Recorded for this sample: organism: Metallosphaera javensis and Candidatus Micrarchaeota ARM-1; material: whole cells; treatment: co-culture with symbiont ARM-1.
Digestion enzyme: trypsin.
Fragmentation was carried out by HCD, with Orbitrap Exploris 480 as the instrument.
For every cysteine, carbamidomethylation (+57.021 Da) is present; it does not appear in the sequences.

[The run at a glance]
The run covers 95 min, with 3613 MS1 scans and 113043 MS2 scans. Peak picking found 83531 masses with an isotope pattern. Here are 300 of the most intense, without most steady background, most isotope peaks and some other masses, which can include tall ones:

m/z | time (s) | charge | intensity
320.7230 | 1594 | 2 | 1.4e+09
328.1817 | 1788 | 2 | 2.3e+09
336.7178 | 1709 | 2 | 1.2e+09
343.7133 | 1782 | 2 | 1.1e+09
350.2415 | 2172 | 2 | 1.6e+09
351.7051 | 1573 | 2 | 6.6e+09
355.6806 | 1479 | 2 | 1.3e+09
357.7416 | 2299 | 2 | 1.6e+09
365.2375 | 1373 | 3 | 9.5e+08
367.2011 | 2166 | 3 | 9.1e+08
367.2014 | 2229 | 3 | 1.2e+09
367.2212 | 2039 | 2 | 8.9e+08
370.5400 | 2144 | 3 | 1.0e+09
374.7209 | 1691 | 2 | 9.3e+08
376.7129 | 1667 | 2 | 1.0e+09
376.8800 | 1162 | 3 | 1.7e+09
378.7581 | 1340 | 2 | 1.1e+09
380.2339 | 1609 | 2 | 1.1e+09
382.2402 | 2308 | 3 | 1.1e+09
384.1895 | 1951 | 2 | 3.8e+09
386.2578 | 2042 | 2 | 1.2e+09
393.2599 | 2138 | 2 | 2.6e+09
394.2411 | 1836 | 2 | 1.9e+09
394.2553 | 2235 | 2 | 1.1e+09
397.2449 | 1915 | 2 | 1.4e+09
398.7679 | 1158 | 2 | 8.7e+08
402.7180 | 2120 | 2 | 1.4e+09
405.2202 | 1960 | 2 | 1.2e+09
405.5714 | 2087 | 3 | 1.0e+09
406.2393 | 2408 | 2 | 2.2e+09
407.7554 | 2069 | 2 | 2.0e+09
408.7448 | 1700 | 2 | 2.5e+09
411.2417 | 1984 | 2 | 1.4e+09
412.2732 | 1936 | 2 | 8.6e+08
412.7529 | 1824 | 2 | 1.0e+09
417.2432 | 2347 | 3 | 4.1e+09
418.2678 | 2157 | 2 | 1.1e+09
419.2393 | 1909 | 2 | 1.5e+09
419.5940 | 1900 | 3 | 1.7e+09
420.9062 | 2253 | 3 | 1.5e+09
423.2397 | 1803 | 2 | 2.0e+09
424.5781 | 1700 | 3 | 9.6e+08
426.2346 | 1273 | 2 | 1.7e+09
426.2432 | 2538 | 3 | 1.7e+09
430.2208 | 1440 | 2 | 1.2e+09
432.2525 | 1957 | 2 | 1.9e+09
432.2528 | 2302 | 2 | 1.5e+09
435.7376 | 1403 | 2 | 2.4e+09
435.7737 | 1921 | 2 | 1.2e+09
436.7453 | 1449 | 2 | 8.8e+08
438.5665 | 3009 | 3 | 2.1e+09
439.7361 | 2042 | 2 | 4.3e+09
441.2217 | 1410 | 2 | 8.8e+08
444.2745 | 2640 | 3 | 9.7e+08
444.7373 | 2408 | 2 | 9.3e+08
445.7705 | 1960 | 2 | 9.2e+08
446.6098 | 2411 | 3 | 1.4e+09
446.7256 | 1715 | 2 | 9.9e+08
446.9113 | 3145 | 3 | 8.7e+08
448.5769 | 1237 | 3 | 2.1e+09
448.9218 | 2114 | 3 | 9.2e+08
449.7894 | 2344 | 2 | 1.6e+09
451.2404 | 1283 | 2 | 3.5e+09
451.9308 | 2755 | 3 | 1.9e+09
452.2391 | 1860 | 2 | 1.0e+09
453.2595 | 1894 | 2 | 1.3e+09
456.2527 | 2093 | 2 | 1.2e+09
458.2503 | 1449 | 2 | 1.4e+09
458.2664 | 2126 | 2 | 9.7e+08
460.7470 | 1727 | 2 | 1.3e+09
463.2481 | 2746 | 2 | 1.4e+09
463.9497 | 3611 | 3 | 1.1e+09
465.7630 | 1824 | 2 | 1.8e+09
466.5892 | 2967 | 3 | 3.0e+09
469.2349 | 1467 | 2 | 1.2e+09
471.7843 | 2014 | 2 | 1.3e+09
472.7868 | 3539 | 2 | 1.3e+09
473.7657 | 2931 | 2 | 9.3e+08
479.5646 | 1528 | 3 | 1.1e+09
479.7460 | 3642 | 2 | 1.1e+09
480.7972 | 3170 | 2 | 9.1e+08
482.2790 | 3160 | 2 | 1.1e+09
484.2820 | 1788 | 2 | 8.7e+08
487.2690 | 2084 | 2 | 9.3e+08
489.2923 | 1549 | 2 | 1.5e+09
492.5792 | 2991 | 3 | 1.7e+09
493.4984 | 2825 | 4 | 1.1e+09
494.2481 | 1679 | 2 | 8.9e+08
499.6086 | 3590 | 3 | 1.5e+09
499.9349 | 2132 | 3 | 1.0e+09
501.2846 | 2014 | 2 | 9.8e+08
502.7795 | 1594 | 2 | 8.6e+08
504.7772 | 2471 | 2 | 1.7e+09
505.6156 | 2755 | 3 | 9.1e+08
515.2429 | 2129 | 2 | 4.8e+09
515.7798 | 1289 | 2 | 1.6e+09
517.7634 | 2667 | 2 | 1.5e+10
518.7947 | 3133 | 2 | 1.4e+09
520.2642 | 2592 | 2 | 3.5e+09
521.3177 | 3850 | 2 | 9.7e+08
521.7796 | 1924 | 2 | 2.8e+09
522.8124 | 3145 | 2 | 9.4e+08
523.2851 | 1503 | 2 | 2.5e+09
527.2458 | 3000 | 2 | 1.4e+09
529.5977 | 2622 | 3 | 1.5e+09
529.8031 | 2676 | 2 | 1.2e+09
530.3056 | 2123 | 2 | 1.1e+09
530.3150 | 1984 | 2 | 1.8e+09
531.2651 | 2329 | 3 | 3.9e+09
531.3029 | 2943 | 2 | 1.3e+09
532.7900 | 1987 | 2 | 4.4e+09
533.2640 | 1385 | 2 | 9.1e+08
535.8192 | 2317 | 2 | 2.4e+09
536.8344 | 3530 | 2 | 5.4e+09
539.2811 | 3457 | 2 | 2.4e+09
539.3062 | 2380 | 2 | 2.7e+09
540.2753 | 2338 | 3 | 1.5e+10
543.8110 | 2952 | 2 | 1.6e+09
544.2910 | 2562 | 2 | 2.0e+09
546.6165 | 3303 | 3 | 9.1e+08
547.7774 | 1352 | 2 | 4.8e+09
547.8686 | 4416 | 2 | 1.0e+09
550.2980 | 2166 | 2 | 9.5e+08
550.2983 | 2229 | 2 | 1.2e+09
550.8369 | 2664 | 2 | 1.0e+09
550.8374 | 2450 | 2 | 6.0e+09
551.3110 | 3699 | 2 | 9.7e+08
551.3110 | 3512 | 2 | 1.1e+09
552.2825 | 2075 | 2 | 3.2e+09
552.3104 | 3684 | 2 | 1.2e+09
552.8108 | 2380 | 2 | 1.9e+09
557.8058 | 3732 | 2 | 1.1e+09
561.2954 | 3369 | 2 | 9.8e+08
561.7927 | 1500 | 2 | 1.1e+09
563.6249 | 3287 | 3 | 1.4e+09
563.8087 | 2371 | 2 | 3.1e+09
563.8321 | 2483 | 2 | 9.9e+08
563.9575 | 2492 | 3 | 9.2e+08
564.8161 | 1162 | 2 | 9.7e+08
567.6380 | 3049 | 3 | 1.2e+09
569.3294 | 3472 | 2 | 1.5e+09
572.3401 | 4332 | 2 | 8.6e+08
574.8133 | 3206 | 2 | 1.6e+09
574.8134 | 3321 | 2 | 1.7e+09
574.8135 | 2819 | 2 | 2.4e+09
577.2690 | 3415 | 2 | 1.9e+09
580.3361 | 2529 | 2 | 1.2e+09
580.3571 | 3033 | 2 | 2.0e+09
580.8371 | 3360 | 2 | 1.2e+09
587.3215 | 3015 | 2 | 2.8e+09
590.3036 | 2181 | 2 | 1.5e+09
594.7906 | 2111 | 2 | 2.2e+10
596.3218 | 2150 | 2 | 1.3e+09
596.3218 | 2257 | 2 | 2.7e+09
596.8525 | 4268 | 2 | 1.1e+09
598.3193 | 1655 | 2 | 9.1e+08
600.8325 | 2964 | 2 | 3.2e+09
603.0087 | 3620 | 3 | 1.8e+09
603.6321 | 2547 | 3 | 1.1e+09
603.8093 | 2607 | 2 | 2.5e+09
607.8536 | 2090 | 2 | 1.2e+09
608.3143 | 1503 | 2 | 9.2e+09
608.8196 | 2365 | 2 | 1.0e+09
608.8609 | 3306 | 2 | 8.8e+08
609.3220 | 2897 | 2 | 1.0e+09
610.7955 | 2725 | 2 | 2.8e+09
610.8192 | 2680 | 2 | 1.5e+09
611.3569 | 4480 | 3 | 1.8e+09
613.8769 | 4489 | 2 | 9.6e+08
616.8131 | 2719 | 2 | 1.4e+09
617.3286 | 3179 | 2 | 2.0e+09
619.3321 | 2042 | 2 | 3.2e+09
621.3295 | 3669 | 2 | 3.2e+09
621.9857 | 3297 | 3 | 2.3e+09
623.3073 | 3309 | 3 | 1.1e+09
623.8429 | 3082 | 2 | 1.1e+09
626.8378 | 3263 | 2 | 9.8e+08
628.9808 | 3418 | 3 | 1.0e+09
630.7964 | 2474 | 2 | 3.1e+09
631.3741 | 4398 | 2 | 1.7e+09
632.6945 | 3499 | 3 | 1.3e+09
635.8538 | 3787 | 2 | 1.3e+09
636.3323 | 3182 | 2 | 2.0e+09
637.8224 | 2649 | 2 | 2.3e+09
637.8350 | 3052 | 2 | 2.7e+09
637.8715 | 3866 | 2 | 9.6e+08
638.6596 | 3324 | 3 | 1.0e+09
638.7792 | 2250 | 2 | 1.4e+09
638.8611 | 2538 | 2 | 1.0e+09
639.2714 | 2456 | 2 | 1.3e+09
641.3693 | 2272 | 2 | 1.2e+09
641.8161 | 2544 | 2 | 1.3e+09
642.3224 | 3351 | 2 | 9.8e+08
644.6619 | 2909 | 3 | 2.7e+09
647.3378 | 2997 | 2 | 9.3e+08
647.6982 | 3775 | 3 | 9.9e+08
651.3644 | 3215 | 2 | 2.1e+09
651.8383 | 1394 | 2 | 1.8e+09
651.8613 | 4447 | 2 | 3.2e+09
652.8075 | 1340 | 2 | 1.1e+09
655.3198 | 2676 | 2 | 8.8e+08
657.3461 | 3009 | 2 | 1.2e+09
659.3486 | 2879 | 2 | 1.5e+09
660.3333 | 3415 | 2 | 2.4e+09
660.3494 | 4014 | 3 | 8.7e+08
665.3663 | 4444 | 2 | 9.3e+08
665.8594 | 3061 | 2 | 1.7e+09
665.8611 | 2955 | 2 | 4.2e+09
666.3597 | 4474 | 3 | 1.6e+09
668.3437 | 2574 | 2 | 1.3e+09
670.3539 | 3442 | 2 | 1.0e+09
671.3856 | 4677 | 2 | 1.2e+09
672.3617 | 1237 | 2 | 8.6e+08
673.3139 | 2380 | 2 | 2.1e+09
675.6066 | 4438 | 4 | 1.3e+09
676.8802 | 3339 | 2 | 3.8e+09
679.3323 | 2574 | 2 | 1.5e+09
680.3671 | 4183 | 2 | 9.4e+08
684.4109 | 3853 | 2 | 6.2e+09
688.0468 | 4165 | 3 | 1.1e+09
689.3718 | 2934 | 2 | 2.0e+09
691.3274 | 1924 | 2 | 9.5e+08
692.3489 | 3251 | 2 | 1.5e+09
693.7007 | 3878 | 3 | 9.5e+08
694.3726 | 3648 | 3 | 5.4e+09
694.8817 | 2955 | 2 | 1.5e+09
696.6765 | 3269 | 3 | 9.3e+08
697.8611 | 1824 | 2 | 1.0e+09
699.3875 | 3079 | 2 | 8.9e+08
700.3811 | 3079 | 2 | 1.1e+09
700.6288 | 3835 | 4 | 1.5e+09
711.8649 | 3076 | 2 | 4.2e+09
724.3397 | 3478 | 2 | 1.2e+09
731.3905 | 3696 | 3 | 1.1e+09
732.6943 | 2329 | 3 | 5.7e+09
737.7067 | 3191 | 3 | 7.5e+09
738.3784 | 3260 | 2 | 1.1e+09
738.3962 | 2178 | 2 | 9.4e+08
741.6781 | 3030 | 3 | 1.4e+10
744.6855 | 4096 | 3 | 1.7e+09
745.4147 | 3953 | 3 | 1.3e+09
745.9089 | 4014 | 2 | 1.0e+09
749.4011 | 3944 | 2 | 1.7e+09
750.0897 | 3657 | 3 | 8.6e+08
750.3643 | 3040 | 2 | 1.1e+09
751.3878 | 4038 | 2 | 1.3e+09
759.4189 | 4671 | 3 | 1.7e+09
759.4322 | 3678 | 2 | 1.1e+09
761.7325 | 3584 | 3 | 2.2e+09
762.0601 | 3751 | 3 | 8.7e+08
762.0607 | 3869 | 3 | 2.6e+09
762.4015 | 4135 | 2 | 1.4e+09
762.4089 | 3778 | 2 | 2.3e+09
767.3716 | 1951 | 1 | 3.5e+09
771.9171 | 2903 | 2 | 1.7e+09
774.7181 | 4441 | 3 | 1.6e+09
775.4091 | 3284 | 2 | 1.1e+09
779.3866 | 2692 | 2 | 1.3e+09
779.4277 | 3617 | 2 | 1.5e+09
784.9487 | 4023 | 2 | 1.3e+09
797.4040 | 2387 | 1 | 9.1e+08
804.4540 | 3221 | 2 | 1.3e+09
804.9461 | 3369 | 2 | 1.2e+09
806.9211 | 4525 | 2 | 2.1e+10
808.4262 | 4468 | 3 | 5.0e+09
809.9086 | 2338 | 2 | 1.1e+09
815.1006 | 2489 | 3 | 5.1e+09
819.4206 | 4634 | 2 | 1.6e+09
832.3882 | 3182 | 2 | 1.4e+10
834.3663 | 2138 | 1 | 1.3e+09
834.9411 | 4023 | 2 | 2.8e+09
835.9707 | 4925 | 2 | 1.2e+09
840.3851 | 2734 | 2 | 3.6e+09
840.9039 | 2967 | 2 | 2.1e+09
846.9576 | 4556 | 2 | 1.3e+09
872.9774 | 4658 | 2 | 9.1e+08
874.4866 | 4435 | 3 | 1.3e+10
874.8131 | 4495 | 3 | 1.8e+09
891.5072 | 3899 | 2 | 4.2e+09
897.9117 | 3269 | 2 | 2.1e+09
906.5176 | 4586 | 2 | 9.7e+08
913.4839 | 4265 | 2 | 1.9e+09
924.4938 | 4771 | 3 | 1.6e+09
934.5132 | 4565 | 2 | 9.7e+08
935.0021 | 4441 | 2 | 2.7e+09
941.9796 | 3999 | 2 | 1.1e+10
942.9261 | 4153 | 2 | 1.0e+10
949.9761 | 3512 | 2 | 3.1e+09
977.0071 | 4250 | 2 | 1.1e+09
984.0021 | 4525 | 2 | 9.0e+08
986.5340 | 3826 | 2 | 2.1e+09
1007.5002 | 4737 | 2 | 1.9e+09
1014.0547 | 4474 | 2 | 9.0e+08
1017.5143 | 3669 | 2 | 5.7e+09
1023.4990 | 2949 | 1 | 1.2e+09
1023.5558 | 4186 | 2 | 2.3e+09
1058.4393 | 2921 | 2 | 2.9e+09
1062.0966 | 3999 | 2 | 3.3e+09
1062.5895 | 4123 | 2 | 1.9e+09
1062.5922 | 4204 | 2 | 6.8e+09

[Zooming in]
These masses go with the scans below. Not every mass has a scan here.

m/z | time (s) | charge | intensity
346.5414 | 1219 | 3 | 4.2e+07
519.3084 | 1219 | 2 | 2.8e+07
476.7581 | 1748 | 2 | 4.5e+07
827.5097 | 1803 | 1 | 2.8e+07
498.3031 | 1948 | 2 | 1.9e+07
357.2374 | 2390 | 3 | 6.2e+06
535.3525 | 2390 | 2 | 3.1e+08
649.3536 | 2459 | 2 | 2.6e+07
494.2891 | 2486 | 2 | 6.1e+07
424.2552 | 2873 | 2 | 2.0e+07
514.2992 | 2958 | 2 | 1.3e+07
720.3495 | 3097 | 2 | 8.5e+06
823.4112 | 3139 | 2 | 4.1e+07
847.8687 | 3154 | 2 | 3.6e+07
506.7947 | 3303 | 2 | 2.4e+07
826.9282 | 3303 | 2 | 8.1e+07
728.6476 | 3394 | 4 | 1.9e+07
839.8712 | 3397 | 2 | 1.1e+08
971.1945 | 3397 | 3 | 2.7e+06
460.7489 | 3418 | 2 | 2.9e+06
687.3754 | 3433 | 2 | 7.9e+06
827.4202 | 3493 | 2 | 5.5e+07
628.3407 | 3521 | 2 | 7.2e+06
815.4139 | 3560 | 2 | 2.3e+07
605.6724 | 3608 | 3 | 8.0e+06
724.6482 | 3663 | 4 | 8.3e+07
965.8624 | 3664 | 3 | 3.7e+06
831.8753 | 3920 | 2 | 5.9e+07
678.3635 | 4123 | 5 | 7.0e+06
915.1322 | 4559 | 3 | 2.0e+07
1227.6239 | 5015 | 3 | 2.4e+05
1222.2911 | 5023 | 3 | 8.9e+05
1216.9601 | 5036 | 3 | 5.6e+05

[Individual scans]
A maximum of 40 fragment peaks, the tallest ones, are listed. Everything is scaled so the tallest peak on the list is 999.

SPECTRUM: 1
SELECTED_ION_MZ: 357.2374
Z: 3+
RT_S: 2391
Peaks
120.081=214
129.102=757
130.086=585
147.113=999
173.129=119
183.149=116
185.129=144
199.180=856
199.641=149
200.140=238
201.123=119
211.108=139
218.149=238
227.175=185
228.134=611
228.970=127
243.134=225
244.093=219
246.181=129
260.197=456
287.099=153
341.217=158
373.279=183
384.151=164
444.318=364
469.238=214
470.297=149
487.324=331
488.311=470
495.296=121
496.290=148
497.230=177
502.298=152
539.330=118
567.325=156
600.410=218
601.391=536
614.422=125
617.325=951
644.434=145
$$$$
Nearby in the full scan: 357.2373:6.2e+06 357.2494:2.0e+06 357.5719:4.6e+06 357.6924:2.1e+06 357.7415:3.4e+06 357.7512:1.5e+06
Ions assigned: 147.11 (y1); 129.10 (y1-H2O); 130.09 (y1-NH3); 260.20 (y2); 444.32 (y4); 373.28 (y3); 644.43 (y6); 495.30 (b5-H2O)
Match: KSPISLALIK (99%)

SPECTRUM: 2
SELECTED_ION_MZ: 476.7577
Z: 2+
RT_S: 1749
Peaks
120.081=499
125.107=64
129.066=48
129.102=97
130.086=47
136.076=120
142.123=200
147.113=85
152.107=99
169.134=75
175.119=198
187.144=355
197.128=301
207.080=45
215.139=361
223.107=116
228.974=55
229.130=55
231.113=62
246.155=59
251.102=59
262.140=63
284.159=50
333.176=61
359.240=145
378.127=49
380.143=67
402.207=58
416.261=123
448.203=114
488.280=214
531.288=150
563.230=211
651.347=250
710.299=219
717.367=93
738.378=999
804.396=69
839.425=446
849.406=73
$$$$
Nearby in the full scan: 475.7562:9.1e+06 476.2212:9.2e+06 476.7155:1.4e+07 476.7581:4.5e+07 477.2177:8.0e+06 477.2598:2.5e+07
Ions assigned: 738.38 (y6); 839.43 (y7); 215.14 (b2); 187.14 (a2); 197.13 (b2-H2O); 651.35 (y5); 488.28 (y4); 175.12 (y1); 359.24 (y3); 136.08 (Y immonium); 223.11 (internal SY-CO); 380.14 (internal SYE); 251.10 (internal SY); 246.16 (y2); 229.13 (y2-NH3); 284.16 (b3-H2O)
Match: LTSYELAR (99%)
Further peaks fit a co-eluting peptide: M[Oxidation]SWDAVAR (2+, m/z 476.22): 416.26 (y4); 531.29 (y5); 717.37 (y6); 804.40 (y7)

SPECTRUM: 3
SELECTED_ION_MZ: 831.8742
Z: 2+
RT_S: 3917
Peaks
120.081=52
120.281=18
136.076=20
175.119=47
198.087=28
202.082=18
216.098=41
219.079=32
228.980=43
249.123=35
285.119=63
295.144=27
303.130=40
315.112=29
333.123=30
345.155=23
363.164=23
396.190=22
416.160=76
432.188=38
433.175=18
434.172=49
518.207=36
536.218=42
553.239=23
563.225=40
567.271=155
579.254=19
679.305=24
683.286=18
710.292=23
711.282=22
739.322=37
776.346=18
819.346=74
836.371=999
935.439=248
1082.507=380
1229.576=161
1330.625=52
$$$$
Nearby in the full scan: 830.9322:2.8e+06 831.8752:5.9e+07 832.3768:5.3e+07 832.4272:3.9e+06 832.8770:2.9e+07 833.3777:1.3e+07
Ions assigned: 836.37 (y7); 1082.51 (y9); 935.44 (y8); 1229.58 (y10); 567.27 (y4); 416.16 (b4-H2O); 819.35 (y7-NH3); 285.12 (internal SNT-H2O); 120.08 (F immonium); 1330.63 (y11); 434.17 (b4); 175.12 (y1); 216.10 (internal NT); 303.13 (internal SNT); 563.23 (b5-H2O); 739.32 (y6); 249.12 (internal TF); 219.08 (b2); 333.12 (b3); 315.11 (b3-H2O); 198.09 (internal NT-H2O); 295.14 (internal FF); 345.16 (internal NTF-H2O); 363.16 (internal NTF); 710.29 (b6-H2O); 711.28 (b6-NH3); 396.19 (internal TFF); 202.08 (internal SN)
Match: MSNTFFVPGDMNFR (99%)

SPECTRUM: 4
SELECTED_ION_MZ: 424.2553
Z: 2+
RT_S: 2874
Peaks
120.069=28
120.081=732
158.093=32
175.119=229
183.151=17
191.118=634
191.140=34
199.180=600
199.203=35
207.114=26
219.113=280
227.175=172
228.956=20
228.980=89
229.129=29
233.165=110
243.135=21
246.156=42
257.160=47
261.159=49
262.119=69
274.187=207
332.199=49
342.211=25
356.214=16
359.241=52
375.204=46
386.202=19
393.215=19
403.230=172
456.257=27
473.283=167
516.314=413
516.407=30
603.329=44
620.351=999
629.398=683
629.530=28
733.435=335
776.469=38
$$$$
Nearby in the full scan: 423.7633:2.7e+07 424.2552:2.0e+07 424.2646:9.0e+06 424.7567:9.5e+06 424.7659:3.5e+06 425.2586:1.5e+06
Ions assigned: -
Match: unidentified

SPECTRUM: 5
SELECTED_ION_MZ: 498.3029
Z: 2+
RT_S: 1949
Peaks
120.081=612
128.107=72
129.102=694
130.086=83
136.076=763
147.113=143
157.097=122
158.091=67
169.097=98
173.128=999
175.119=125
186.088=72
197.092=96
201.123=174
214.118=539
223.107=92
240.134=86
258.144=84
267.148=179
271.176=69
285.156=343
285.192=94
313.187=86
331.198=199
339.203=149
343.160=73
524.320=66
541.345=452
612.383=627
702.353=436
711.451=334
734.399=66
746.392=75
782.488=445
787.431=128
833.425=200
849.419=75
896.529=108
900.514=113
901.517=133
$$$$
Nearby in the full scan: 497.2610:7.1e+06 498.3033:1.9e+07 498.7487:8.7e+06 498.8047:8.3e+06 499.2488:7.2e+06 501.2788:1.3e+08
Ions assigned: 612.38 (y6); 214.12 (b2); 541.35 (y5); 782.49 (y8); 285.16 (b3); 711.45 (y7); 267.15 (b3-H2O); 339.20 (internal AVAP); 175.12 (y1); 896.53 (y9); 197.09 (b2-NH3); 271.18 (y5++); 158.09 (y1-NH3); 524.32 (y5-NH3)
Match: VNAVAPGLVR (98%)

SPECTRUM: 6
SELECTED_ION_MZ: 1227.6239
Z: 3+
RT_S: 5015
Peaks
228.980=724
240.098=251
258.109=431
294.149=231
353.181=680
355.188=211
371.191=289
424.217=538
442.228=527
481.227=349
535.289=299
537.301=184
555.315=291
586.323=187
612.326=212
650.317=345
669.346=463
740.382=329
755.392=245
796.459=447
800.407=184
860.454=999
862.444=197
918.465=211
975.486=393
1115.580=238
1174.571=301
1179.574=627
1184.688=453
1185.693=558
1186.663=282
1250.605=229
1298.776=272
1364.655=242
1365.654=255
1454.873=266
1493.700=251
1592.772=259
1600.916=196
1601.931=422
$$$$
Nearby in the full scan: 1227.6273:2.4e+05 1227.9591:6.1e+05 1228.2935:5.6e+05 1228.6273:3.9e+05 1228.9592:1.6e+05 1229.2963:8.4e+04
Ions assigned: 860.45 (y7); 353.18 (b3-H2O); 1179.57 (y10); 424.22 (b4-H2O); 442.23 (b4); 796.46 (y7-CH4SO); 258.11 (b2); 975.49 (y8); 650.32 (y5); 1174.57 (b11); 535.29 (y4); 555.32 (b5); 371.19 (b3); 1592.77 (y14); 1365.65 (y12 isotope); 240.10 (b2-H2O); 1493.70 (y13); 755.39 (b7); 1364.66 (y12); 1115.58 (y10-CH4SO); 294.15 (y2); 1250.61 (y11); 918.47 (b8); 586.32 (y5-CH4SO); 537.30 (b5-H2O)
Match: EQLAIEAYANALESLVM[Oxidation]ILVENAGFDPIDQLM[Oxidation]K (99%)

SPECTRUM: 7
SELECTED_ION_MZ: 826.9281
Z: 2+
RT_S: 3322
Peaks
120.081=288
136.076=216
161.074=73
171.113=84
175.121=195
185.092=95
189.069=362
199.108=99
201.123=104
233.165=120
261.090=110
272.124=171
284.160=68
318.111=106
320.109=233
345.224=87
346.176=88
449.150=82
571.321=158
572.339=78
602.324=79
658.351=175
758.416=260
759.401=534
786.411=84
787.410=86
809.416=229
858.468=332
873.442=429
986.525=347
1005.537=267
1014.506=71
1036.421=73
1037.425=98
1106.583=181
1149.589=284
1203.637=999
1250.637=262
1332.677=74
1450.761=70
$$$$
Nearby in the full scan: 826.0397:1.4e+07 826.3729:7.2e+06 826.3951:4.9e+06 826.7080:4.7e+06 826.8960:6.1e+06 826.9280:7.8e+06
Ions assigned: 873.44 (y8); 986.53 (y9); 1149.59 (y10); 1250.64 (y11); 758.42 (y7); 136.08 (Y immonium); 175.12 (y1); 272.12 (b3-H2O); 185.09 (b2-H2O); 1450.76 (y13)
Match: TTSLTYIDGENGILR (99%)
Further peaks fit a co-eluting peptide: MGMEPTFVTSPEGIR (2+, m/z 826.40): 189.07 (b2); 320.11 (b3); 345.22 (y3); 449.15 (b4); 571.32 (y5); 658.35 (y6); 759.40 (y7); 858.47 (y8); 1005.54 (y9); 1106.58 (y10); 1203.64 (y11); 1332.68 (y12)

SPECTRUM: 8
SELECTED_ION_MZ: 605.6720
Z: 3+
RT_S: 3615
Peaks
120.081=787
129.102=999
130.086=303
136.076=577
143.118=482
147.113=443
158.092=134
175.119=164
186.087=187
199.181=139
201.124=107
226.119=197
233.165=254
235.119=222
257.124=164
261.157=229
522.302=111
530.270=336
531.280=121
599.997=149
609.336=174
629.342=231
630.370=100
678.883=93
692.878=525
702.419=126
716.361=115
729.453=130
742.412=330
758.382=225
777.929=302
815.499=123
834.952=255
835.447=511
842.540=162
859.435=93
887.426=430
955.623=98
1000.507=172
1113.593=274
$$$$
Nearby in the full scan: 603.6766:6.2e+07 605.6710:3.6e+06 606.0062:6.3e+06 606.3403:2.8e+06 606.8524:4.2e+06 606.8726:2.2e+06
Ions assigned: -
Match: unknown

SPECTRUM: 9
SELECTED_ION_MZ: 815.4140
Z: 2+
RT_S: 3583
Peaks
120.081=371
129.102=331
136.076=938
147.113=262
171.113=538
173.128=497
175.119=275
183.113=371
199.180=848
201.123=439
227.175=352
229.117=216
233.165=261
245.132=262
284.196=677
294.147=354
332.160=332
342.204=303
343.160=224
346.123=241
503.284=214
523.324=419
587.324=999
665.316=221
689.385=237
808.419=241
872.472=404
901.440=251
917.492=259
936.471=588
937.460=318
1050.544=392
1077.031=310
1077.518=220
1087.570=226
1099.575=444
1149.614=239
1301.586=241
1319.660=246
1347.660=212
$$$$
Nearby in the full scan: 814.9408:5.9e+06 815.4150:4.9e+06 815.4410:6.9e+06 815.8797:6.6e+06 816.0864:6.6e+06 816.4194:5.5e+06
Ions assigned: 136.08 (Y immonium); 201.12 (y2-NH3); 1050.54 (y10); 332.16 (b3-H2O); 129.10 (y1-H2O); 937.46 (y9); 342.20 (internal VIE); 147.11 (y1); 808.42 (y8); 1149.61 (y11)
Match: VSYMVIEGEYALGAK (90%)

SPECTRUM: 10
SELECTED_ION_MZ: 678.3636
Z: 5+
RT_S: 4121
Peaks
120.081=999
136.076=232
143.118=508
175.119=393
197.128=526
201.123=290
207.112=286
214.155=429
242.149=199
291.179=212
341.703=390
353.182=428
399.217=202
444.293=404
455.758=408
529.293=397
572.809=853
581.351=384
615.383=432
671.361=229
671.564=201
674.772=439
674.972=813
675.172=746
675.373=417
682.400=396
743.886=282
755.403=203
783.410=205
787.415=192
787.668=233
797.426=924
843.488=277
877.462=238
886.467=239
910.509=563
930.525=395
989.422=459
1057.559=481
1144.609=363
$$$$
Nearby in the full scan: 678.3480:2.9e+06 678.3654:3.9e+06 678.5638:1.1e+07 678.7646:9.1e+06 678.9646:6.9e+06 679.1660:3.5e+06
Ions assigned: 120.08 (F immonium); 797.43 (y7); 572.81 (y10++); 910.51 (y8); 214.16 (a2); 353.18 (b3-NH3); 455.76 (y8++); 444.29 (y4); 529.29 (y9++); 682.40 (y6); 175.12 (y1); 341.70 (y6++); 581.35 (y5); 1144.61 (y10); 201.12 (internal SL); 743.89 (y14++); 886.47 (b16-NH3++); 136.08 (Y immonium); 291.18 (y5++); 399.22 (y7++); 242.15 (b2)
Match: QLQLEAAK[Methyl]NIYK[Methyl]DASSLGDGLSFLDTHAVVR (10%); QLQLEAAKNIYK[Methyl]D[Methyl]ASSLGDGLSFLDTHAVVR (10%); QLQLEAAK[Methyl]NIYKD[Methyl]ASSLGDGLSFLDTHAVVR (5%)

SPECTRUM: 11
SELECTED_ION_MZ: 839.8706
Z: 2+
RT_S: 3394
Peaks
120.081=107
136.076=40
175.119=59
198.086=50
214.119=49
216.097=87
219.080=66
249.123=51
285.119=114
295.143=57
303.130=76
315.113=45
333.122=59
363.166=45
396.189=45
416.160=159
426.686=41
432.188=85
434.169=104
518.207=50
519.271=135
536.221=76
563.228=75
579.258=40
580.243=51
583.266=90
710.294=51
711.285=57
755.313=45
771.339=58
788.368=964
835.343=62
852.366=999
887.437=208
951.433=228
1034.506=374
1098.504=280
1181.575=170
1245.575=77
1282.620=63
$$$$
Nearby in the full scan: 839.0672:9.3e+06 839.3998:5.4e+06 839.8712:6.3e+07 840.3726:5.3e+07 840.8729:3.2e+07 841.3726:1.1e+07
Against scan 3, the neutral mass is about 15.99 Da heavier. Recurring here: that scan's b2, b3, b4 and y1. Shifted by that mass: that scan's y4 to 583.27, y6 to 755.31, y7 to 852.37, y8 to 951.43, y9 to 1098.50.
Ions assigned: 852.37 (y7); 788.37 (y7-CH4SO); 1034.51 (y9-CH4SO); 1098.50 (y9); 951.43 (y8); 887.44 (y8-CH4SO); 1181.58 (y10-CH4SO); 416.16 (b4-H2O); 519.27 (y4-CH4SO); 285.12 (internal SNT-H2O); 120.08 (F immonium); 434.17 (b4); 583.27 (y4); 216.10 (internal NT); 1245.58 (y10); 303.13 (internal SNT); 563.23 (b5-H2O); 219.08 (b2); 1282.62 (y11-CH4SO); 835.34 (y7-NH3); 175.12 (y1); 333.12 (b3); 711.29 (b6-NH3); 295.14 (internal FF); 249.12 (internal TF); 710.29 (b6-H2O); 198.09 (internal NT-H2O); 755.31 (y6); 315.11 (b3-H2O); 396.19 (internal TFF); 363.17 (internal NTF); 426.69 (y7++)
Match: MSNTFFVPGDM[Oxidation]NFR (99%)

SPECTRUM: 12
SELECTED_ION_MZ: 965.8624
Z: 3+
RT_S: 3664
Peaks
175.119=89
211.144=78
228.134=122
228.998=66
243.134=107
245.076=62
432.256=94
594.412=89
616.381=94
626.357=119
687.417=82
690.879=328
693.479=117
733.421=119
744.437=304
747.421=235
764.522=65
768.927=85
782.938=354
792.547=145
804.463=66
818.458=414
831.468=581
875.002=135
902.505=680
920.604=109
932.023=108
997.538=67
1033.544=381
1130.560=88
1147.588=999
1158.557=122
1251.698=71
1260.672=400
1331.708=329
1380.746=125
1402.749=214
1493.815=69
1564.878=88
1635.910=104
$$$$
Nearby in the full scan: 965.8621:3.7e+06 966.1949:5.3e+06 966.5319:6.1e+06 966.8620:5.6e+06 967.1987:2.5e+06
Ions assigned: 1147.59 (y12); 902.51 (y10); 831.47 (y9); 818.46 (b15++); 1260.67 (y13); 1033.54 (y11); 782.94 (b14++); 1331.71 (y14); 690.88 (b12++); 744.44 (y8); 747.42 (b13++); 1402.75 (y15); 792.55 (b7); 875.00 (b16++); 1380.75 (b12); 228.13 (internal VQ); 626.36 (b11++); 693.48 (b6); 920.60 (b8); 932.02 (b17++); 243.13 (internal EL); 1635.91 (b15); 432.26 (y4); 616.38 (y6); 175.12 (y1); 594.41 (b5); 1130.56 (y12-NH3); 1564.88 (b14); 687.42 (y7); 211.14 (internal PI); 1251.70 (b11); 997.54 (b18++); 245.08 (internal ED)
Match: KRPIVVVQSEDELAAINMASGAALTGVR (99%)

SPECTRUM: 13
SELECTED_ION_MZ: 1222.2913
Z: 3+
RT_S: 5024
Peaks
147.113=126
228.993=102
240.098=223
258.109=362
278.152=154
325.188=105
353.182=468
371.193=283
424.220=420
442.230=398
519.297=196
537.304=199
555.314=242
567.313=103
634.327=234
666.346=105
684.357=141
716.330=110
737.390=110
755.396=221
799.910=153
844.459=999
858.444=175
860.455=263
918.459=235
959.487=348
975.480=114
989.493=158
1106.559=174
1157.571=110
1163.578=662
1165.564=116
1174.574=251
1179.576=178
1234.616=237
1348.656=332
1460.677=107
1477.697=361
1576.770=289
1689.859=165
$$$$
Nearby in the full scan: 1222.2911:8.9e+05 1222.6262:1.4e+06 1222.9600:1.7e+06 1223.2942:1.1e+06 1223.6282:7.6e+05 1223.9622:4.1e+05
Against scan 6, this peptide measures about 16.00 Da lighter. Recurring here: that scan's b2, b3, b4, b5, b7, b8 and b11. Moved by the same mass: that scan's y2 to 278.15, y4 to 519.30, y5 to 634.33, y7 to 844.46, y8 to 959.49.
Ions assigned: 844.46 (y7); 1163.58 (y10); 353.18 (b3-H2O); 424.22 (b4-H2O); 442.23 (b4); 258.11 (b2); 1477.70 (y13); 959.49 (y8); 1348.66 (y12); 1576.77 (y14); 371.19 (b3); 1174.57 (b11); 555.31 (b5); 1234.62 (y11); 918.46 (b8); 634.33 (y5); 240.10 (b2-H2O); 755.40 (b7); 537.30 (b5-H2O); 519.30 (y4); 1106.56 (y9); 1689.86 (y15); 989.49 (b9); 278.15 (y2); 684.36 (b6); 147.11 (y1); 737.39 (b7-H2O); 1460.68 (y13-NH3); 666.35 (b6-H2O); 567.31 (internal PIDQL)
Match: EQLAIEAYANALESLVM[Oxidation]ILVENAGFDPIDQLMK (99%)

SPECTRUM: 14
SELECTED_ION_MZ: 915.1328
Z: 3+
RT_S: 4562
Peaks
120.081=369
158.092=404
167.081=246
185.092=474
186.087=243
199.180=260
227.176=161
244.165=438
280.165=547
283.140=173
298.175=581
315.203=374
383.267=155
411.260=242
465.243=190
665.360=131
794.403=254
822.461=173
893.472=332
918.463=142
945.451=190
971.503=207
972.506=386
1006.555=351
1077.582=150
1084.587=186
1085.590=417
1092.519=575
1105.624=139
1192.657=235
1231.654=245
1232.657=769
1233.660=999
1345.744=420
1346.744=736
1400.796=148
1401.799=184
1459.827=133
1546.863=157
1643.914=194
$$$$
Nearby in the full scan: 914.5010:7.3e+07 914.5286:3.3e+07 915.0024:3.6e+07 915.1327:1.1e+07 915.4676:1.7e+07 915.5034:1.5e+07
Ions assigned: 1092.52 (b10); 158.09 (y1-NH3); 120.08 (F immonium); 1006.56 (y8); 893.47 (y7); 794.40 (y6); 1192.66 (y10); 945.45 (b9); 1105.62 (y9); 665.36 (y5)
Match: KGTESDVDLFPTNFSVLVEYDVLR (90%)

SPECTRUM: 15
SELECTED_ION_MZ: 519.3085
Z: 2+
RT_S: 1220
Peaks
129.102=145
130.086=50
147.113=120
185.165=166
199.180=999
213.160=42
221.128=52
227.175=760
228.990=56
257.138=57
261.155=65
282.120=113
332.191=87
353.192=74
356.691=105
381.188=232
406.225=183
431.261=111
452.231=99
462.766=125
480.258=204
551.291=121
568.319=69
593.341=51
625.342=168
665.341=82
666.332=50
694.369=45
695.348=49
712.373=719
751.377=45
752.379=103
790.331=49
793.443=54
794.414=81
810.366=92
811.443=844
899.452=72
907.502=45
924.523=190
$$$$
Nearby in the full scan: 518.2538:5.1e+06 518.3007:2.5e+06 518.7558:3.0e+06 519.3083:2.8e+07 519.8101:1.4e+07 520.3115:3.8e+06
Ions assigned: 199.18 (a2); 811.44 (y8); 227.18 (b2); 712.37 (y7); 381.19 (internal VSGH); 924.52 (y9); 406.23 (y8++); 625.34 (y6); 185.17 (internal LV-CO); 129.10 (y1-H2O); 462.77 (y9++); 551.29 (y5-NH3); 147.11 (y1); 282.12 (internal SGH); 431.26 (y4); 356.69 (y7++); 332.19 (y3); 794.41 (y8-NH3); 568.32 (y5); 261.16 (y2); 130.09 (y1-NH3); 695.35 (y7-NH3); 694.37 (y7-H2O); 907.50 (y9-NH3); 213.16 (internal LV)
Match: ILVSGHVANK (99%)

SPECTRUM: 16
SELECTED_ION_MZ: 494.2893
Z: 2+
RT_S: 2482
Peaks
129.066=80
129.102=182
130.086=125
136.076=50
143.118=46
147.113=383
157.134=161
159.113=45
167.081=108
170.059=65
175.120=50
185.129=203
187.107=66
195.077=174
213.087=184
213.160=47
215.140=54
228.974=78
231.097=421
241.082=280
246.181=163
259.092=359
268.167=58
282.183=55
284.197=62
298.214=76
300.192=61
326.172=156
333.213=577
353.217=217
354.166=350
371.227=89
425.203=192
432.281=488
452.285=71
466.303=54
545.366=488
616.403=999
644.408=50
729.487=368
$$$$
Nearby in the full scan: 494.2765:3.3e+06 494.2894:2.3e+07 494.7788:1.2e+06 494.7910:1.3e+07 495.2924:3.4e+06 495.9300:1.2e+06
Ions assigned: 616.40 (y6); 333.21 (y3); 432.28 (y4); 545.37 (y5); 231.10 (a2); 147.11 (y1); 729.49 (y7); 259.09 (b2); 354.17 (b3-H2O); 241.08 (b2-H2O); 185.13 (internal IA); 425.20 (b4-H2O); 129.10 (y1-H2O); 246.18 (y2); 157.13 (internal IA-CO); 130.09 (y1-NH3); 371.23 (internal ALVS); 298.21 (internal IAL); 187.11 (internal VS); 284.20 (internal ALV); 300.19 (y6-NH3++); 213.16 (internal LV); 159.11 (internal VS-CO)
Match: EEIALVSVK (99%)

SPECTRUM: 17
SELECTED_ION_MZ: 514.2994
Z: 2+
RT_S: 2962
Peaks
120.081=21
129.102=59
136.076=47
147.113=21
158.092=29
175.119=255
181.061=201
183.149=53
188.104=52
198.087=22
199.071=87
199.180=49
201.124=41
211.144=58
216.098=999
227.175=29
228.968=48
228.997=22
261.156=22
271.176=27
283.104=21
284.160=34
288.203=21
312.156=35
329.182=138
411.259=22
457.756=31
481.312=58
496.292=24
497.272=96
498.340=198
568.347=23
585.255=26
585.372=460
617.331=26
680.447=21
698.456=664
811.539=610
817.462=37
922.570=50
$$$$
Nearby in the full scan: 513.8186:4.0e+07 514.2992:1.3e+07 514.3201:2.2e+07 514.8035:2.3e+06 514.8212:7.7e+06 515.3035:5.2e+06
Ions assigned: 129.10 (y1-H2O); 211.14 (b2); 183.15 (a2); 817.46 (y7); 457.76 (y8++); 617.33 (y5); 411.26 (b4); 147.11 (y1)
Match: IPSIGQVWK (90%)

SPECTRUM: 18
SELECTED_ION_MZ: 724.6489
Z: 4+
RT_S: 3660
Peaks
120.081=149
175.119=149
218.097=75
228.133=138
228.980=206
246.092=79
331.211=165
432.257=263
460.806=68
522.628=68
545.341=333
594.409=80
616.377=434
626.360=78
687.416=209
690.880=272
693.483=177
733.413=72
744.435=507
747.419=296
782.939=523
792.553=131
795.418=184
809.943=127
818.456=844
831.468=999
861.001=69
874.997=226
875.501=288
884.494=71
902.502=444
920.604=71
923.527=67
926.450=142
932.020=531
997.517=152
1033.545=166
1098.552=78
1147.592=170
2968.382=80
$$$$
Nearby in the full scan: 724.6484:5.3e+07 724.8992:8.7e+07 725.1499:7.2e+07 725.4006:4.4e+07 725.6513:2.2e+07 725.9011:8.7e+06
The same neutral mass as scan 12, at another charge and at about the same time. Shared peaks include that scan's y4, y6, y7, y8, y9, y10, y11 and y12.
Ions assigned: 831.47 (y9); 818.46 (b15++); 932.02 (b17++); 782.94 (b14++); 744.44 (y8); 902.50 (y10); 616.38 (y6); 545.34 (y5); 747.42 (b13++); 875.50 (b16++ isotope); 690.88 (b12++); 432.26 (y4); 875.00 (b16++); 687.42 (y7); 693.48 (b6); 1147.59 (y12); 1033.55 (y11); 331.21 (y3); 175.12 (y1); 228.13 (internal VQ); 792.55 (b7); 809.94 (b15-NH3++); 594.41 (b5); 246.09 (internal NM); 626.36 (b11++); 218.10 (internal NM-CO); 920.60 (b8); 884.49 (y10-H2O); 460.81 (b8++)
Match: KRPIVVVQSEDELAAINMASGAALTGVR (99%)

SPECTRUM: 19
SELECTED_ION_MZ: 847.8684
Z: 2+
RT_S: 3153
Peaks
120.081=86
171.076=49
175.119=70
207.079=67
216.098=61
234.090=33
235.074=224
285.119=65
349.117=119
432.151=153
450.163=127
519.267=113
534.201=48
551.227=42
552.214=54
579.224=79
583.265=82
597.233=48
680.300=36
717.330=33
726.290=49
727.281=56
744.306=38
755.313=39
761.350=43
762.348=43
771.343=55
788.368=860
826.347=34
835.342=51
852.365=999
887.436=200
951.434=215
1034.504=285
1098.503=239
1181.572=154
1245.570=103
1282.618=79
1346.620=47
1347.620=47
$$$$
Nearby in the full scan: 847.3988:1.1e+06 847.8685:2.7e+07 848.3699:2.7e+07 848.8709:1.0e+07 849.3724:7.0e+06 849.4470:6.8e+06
Relative to scan 11, the neutral mass is about 16.00 Da heavier. Recurring here: that scan's y1, y4, y6, y7, y8, y9 and y10. Shifted by that mass: that scan's b2 to 235.07, b3 to 349.12, b4 to 450.16.
Ions assigned: 852.37 (y7); 788.37 (y7-CH4SO); 1034.50 (y9-CH4SO); 1098.50 (y9); 235.07 (b2); 951.43 (y8); 887.44 (y8-CH4SO); 1181.57 (y10-CH4SO); 432.15 (b4-H2O); 450.16 (b4); 349.12 (b3); 519.27 (y4-CH4SO); 1245.57 (y10); 120.08 (F immonium); 583.27 (y4); 1282.62 (y11-CH4SO); 579.22 (b5-H2O); 175.12 (y1); 207.08 (a2); 285.12 (b3-CH4SO); 216.10 (internal NT); 727.28 (b6-NH3); 835.34 (y7-NH3); 171.08 (b2-CH4SO); 726.29 (b6-H2O); 597.23 (b5); 1347.62 (y11 isotope); 1346.62 (y11); 755.31 (y6); 744.31 (b6); 680.30 (b6-CH4SO); 826.35 (b7-NH3)
Match: M[Oxidation]SNTFFVPGDM[Oxidation]NFR (99%)

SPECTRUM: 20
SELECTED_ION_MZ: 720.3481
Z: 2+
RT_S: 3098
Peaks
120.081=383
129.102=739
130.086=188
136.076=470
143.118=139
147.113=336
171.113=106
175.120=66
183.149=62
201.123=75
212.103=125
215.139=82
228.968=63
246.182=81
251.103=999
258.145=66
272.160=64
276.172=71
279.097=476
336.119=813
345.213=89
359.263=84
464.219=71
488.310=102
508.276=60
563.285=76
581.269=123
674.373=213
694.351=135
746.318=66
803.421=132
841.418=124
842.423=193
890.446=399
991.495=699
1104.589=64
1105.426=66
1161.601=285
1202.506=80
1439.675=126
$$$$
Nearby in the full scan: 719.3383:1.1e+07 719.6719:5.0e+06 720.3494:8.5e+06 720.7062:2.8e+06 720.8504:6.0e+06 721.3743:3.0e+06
Ions assigned: 251.10 (a2); 336.12 (b3); 129.10 (y1-H2O); 991.50 (y9); 279.10 (b2); 136.08 (Y immonium); 890.45 (y8); 147.11 (y1); 1161.60 (y11); 674.37 (y6); 130.09 (y1-NH3); 143.12 (internal GL-CO); 803.42 (y7); 171.11 (internal GL); 488.31 (y4); 359.26 (y3); 215.14 (internal LT); 246.18 (y2); 272.16 (internal GLT); 1104.59 (y10)
Match: DYGLTSEGEELVK (99%)

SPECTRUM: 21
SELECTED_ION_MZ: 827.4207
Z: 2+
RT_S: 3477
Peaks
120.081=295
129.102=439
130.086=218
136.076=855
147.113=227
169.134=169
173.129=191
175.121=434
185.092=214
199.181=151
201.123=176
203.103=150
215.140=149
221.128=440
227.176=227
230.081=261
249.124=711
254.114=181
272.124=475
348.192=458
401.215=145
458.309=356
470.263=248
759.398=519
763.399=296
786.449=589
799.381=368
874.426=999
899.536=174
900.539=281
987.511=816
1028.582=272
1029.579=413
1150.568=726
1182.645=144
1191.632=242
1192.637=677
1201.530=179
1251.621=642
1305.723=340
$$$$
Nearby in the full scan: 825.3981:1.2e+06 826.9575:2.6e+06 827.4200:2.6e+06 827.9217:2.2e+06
Against scan 7, this peptide measures about 0.99 Da heavier. Recurring here: scan 7's y1. Shifted by that mass: scan 7's y7 to 759.40, y8 to 874.43, y9 to 987.51, y10 to 1150.57, y11 to 1251.62.
Ions assigned: 874.43 (y8); 136.08 (Y immonium); 987.51 (y9); 1150.57 (y10); 1251.62 (y11); 759.40 (y7); 272.12 (b3-H2O); 175.12 (y1); 458.31 (y4); 227.18 (internal IL); 185.09 (b2-H2O); 173.13 (internal SL-CO); 201.12 (internal SL); 199.18 (internal IL-CO); 203.10 (b2); 215.14 (internal LT)
Match: TTSLTYIDGEN[Deamidated]GILR (98%)

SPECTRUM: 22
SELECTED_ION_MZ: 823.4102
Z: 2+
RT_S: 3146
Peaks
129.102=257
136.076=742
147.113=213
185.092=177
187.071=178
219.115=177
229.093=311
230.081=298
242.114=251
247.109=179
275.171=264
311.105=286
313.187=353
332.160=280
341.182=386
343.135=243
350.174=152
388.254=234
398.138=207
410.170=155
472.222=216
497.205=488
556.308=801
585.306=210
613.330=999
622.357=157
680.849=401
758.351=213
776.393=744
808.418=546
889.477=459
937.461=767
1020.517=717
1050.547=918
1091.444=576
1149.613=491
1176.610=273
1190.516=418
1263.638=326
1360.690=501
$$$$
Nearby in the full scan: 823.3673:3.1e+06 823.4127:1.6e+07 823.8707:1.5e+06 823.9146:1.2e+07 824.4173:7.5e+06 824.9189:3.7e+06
Relative to scan 9, the neutral mass is about 15.99 Da heavier. Shared peaks include that scan's y1, y8, y9, y10 and y11.
Ions assigned: 1050.55 (y10); 937.46 (y9); 136.08 (Y immonium); 808.42 (y8); 1149.61 (y11); 497.21 (b4); 313.19 (internal ALGA); 332.16 (b3-H2O); 275.17 (y3); 129.10 (y1-H2O); 388.25 (y4); 147.11 (y1); 398.14 (internal SYM[Oxidation]); 622.36 (y6); 350.17 (b3)
Match: VSYM[Oxidation]VIEGEYALGAK (99%)

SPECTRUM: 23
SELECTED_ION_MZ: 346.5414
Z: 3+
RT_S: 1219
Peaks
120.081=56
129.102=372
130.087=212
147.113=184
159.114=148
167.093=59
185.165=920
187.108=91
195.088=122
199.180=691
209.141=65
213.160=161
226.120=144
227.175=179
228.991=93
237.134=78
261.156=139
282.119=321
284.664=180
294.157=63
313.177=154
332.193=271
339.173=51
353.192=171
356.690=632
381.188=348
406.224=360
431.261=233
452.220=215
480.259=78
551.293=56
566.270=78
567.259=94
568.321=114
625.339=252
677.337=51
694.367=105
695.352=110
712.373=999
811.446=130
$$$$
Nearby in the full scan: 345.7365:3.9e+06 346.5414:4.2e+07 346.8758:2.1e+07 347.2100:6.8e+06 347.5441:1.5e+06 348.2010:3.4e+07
The same neutral mass as scan 15, in a different charge state and at about the same time. Recurring here: scan 15's y3, y4, y5, y6, y7, y7++, y8 and y8++.
Ions assigned: 712.37 (y7); 185.17 (internal LV-CO); 199.18 (a2); 356.69 (y7++); 129.10 (y1-H2O); 406.22 (y8++); 381.19 (internal VSGH); 282.12 (internal SGH); 332.19 (y3); 625.34 (y6); 431.26 (y4); 130.09 (y1-NH3); 147.11 (y1); 284.66 (y5++); 227.18 (b2); 213.16 (internal LV); 313.18 (y6++); 159.11 (internal VS-CO); 261.16 (y2); 811.45 (y8); 195.09 (internal GH); 568.32 (y5); 695.35 (y7-NH3); 694.37 (y7-H2O); 187.11 (internal VS); 237.13 (internal HV); 209.14 (internal HV-CO); 294.16 (internal GHV); 167.09 (internal GH-CO); 551.29 (y5-NH3)
Match: ILVSGHVANK (99%)

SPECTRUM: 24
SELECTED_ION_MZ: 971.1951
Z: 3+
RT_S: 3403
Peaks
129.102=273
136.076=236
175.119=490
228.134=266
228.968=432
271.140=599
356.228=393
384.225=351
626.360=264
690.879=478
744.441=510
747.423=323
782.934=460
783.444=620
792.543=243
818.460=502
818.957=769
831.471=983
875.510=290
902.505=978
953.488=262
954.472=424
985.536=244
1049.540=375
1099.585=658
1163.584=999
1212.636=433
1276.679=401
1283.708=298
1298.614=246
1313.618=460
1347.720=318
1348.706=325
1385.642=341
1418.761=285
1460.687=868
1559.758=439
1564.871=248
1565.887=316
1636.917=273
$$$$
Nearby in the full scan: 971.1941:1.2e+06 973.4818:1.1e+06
Compared with scan 18, the neutral mass is about 16.00 Da heavier. Recurring here: that scan's b12++, b13++, b14++, b15++, y1, y8, y9 and y10. Shifted by that mass: scan 18's y11 to 1049.54, y12 to 1163.58.
Ions assigned: 1163.58 (y12); 831.47 (y9); 902.51 (y10); 818.96 (b15++ isotope); 1099.59 (y12-CH4SO); 744.44 (y8); 818.46 (b15++); 175.12 (y1); 690.88 (b12++); 782.93 (b14++); 1276.68 (y13); 1049.54 (y11); 747.42 (b13++); 1347.72 (y14); 1565.89 (b14 isotope); 1283.71 (y14-CH4SO); 1418.76 (y15); 228.13 (internal VQ); 626.36 (b11++); 1564.87 (b14); 792.54 (b7)
Match: KRPIVVVQSEDELAAINM[Oxidation]ASGAALTGVR (90%)

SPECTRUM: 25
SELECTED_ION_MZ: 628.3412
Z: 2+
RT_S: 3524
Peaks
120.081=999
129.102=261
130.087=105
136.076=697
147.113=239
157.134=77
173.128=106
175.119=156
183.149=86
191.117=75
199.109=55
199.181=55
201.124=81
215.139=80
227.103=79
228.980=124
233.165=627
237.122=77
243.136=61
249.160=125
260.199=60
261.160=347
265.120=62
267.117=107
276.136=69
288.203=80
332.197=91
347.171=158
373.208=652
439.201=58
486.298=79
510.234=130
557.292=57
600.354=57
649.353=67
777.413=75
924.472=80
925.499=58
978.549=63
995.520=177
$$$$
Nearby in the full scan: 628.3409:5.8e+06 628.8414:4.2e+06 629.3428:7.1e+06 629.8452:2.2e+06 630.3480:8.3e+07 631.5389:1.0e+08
Ions assigned: 120.08 (F immonium); 136.08 (Y immonium); 373.21 (y3); 233.17 (a2); 261.16 (b2); 129.10 (y1-H2O); 147.11 (y1); 995.52 (y8); 347.17 (internal AFQ); 510.23 (internal AFQY); 130.09 (y1-NH3); 332.20 (b3); 227.10 (internal PE); 777.41 (y6); 276.14 (internal FQ); 649.35 (y5); 439.20 (internal FQY); 199.11 (internal PE-CO)
Match: FLAFQYIPEK (99%)

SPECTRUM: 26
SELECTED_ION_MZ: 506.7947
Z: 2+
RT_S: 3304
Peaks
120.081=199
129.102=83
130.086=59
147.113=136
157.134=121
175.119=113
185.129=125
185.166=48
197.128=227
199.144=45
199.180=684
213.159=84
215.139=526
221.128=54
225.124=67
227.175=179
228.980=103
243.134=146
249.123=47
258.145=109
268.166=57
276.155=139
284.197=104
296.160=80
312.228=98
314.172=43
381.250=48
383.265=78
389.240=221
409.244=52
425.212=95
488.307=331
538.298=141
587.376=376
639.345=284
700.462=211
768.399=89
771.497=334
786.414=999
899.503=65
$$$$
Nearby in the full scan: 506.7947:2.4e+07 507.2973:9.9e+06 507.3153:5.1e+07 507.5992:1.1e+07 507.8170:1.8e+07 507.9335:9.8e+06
Ions assigned: 786.41 (y6); 199.18 (a2); 215.14 (internal TI); 639.35 (y5); 197.13 (internal TI-H2O); 120.08 (F immonium); 227.18 (b2); 538.30 (y4); 175.12 (y1); 425.21 (y3); 768.40 (y6-H2O); 899.50 (y7); 221.13 (internal FT-CO); 249.12 (internal FT)
Match: LIFTISYR (99%)

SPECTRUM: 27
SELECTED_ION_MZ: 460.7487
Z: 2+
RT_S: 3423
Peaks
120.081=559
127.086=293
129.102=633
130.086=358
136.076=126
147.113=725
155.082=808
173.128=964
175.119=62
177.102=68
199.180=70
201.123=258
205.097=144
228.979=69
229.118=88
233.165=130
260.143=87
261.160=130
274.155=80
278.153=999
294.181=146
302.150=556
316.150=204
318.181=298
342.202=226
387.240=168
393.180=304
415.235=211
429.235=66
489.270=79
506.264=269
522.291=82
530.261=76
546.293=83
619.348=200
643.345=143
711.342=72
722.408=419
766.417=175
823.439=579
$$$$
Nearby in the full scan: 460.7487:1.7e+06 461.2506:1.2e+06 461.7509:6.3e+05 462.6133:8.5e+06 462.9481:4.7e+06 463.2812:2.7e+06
Ions assigned: 278.15 (y2); 155.08 (b2); 147.11 (y1); 129.10 (y1-H2O); 823.44 (y7); 120.08 (F immonium); 302.15 (b3); 130.09 (y1-NH3); 393.18 (y3); 318.18 (internal GFL); 127.09 (a2); 506.26 (y4); 201.12 (internal LD-CO); 342.20 (internal LLD); 415.24 (b4); 619.35 (y5); 766.42 (y6); 387.24 (a4); 205.10 (internal GF); 643.35 (b6); 233.17 (internal FL-CO); 261.16 (internal FL); 229.12 (internal LD); 260.14 (y2-H2O); 274.16 (a3); 489.27 (internal FLLD); 177.10 (internal GF-CO)
Match: PGFLLDMK (99%)

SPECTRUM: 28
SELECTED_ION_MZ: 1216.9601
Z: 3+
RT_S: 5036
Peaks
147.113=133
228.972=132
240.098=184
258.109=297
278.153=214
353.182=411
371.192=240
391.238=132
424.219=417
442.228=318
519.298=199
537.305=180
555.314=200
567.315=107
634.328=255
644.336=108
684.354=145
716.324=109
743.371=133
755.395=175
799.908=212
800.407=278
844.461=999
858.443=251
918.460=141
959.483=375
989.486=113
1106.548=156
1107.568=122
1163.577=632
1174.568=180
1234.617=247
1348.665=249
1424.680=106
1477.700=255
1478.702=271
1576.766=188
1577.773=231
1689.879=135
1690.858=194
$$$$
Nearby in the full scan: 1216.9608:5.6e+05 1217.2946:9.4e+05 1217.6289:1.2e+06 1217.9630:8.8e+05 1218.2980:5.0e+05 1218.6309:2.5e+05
Against scan 13, this peptide measures about 15.99 Da lighter. Recurring here: scan 13's y7, y8, y9, y10, y11, y12, y13 and y14.
Ions assigned: 844.46 (y7); 1163.58 (y10); 424.22 (b4-H2O); 353.18 (b3-H2O); 959.48 (y8); 442.23 (b4); 258.11 (b2); 1478.70 (y13 isotope); 634.33 (y5); 1477.70 (y13); 1348.67 (y12); 1234.62 (y11); 371.19 (b3); 1577.77 (y14 isotope); 278.15 (y2); 555.31 (b5); 519.30 (y4); 1576.77 (y14); 240.10 (b2-H2O); 537.31 (b5-H2O); 1174.57 (b11); 755.40 (b7); 1106.55 (y9); 684.35 (b6); 918.46 (b8); 147.11 (y1); 391.24 (y3); 989.49 (b9); 567.32 (internal PIDQL)
Match: EQLAIEAYANALESLVMILVENAGFDPIDQLMK (99%)

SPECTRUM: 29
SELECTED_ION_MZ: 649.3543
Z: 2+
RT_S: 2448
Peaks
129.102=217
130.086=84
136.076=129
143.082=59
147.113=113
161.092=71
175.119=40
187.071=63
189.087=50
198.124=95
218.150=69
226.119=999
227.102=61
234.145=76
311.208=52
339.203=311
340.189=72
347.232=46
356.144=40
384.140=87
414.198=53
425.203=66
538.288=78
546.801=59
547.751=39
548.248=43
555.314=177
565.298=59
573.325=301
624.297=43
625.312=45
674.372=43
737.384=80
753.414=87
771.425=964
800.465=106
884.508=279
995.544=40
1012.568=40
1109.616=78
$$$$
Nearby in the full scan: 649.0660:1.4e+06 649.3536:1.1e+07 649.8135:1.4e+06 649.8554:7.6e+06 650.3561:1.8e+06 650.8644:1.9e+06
Ions assigned: 226.12 (internal PQ); 771.43 (y7); 339.20 (internal PQI); 573.33 (y5); 884.51 (y8); 129.10 (y1-H2O); 555.31 (y10++); 147.11 (y1); 198.12 (internal PQ-CO); 753.41 (y7-H2O); 130.09 (y1-NH3); 1109.62 (y10); 538.29 (internal PTPEI); 234.15 (y2); 340.19 (internal PEI); 161.09 (a2); 425.20 (internal PTPE); 227.10 (internal PE); 546.80 (y10-NH3++); 414.20 (b4); 189.09 (b2); 347.23 (y3); 674.37 (y6); 1012.57 (y9); 995.54 (y9-NH3)
Match: STPQIPTPEISK (99%)

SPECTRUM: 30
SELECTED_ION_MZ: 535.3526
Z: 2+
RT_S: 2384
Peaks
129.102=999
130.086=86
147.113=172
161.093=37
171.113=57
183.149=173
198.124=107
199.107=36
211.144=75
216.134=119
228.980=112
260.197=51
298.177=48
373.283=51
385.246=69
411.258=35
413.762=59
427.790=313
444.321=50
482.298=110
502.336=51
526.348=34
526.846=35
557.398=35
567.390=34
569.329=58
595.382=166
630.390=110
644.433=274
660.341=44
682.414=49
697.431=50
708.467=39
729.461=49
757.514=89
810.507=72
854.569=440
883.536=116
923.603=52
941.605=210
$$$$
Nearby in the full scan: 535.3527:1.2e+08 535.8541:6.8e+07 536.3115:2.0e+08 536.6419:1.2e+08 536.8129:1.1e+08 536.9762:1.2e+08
The same neutral mass as scan 1, in a different charge state and at about the same time. Shared peaks include that scan's y1, y2, y3, y4 and y6.
Ions assigned: 129.10 (y1-H2O); 854.57 (y8); 427.79 (y8++); 644.43 (y6); 941.61 (y9); 183.15 (internal PI-CO); 147.11 (y1); 595.38 (internal PISLAL); 216.13 (b2); 482.30 (internal PISLA); 198.12 (b2-H2O); 757.51 (y7); 130.09 (y1-NH3); 211.14 (internal PI); 810.51 (b8); 385.25 (internal ISLA); 923.60 (b9); 373.28 (y3); 260.20 (y2); 444.32 (y4); 697.43 (b7); 298.18 (internal SPI); 199.11 (b2-NH3); 557.40 (y5); 526.85 (prec-NH3++); 411.26 (internal PISL); 526.35 (prec-H2O++)
Match: KSPISLALIK (99%)

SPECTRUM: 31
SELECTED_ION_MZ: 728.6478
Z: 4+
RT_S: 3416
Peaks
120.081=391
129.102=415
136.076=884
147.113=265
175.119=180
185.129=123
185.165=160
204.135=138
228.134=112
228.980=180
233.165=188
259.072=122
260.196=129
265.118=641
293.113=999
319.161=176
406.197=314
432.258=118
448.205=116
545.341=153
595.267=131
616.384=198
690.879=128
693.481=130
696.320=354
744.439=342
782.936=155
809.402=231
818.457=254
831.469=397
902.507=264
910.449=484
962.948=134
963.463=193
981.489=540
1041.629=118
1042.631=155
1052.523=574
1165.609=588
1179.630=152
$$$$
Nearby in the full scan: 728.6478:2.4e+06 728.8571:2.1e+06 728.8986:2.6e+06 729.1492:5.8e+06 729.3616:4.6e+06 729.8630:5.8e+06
Same neutral mass as scan 24, in a different charge state and at about the same time. The peaks in common include that scan's b12++, b14++, b15++, y1, y8, y9 and y10.
Ions assigned: 831.47 (y9); 744.44 (y8); 902.51 (y10); 818.46 (b15++); 616.38 (y6); 175.12 (y1); 782.94 (b14++); 545.34 (y5); 693.48 (b6); 690.88 (b12++); 432.26 (y4)
Match: KRPIVVVQSEDELAAINM[Oxidation]ASGAALTGVR (90%)

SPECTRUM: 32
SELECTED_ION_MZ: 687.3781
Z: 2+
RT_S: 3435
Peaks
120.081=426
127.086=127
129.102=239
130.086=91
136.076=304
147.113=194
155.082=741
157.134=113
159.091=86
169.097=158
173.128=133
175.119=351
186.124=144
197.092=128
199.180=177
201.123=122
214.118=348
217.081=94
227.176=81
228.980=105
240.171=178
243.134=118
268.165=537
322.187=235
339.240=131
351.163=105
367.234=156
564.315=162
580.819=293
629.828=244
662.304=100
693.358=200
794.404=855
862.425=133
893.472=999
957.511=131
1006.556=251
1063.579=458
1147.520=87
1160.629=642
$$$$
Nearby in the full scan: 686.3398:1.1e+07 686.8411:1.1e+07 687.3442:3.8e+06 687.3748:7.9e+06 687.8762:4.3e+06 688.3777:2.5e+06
Ions assigned: -
Match: unknown

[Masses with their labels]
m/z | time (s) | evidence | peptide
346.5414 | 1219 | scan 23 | ILVSGHVANK
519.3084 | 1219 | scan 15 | ILVSGHVANK
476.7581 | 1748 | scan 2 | LTSYELAR
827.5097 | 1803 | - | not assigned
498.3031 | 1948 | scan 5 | VNAVAPGLVR
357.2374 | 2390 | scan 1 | KSPISLALIK
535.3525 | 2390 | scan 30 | KSPISLALIK
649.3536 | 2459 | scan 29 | STPQIPTPEISK
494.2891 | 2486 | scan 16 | EEIALVSVK
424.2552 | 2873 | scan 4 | not assigned
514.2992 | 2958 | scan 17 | IPSIGQVWK
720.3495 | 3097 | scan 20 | DYGLTSEGEELVK
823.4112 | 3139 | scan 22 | VSYM[Oxidation]VIEGEYALGAK
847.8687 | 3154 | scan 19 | M[Oxidation]SNTFFVPGDM[Oxidation]NFR
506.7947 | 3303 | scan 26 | LIFTISYR
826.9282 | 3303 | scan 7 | TTSLTYIDGENGILR
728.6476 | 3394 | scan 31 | KRPIVVVQSEDELAAINM[Oxidation]ASGAALTGVR
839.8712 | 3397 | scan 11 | MSNTFFVPGDM[Oxidation]NFR
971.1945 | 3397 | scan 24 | KRPIVVVQSEDELAAINM[Oxidation]ASGAALTGVR
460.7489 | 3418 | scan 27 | PGFLLDMK
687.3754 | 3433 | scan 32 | not assigned
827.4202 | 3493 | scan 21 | TTSLTYIDGEN[Deamidated]GILR
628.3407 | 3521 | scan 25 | FLAFQYIPEK
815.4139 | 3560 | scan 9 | VSYMVIEGEYALGAK
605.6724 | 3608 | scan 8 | not assigned
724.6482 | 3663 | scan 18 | KRPIVVVQSEDELAAINMASGAALTGVR
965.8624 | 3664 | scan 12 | KRPIVVVQSEDELAAINMASGAALTGVR
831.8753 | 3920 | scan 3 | MSNTFFVPGDMNFR
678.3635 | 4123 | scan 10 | QLQLEAAK[Methyl]NIYK[Methyl]DASSLGDGLSFLDTHAVVR (only a guess)
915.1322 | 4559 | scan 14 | KGTESDVDLFPTNFSVLVEYDVLR
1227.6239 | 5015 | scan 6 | EQLAIEAYANALESLVM[Oxidation]ILVENAGFDPIDQLM[Oxidation]K
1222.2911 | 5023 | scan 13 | EQLAIEAYANALESLVM[Oxidation]ILVENAGFDPIDQLMK
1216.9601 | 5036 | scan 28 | EQLAIEAYANALESLVMILVENAGFDPIDQLMK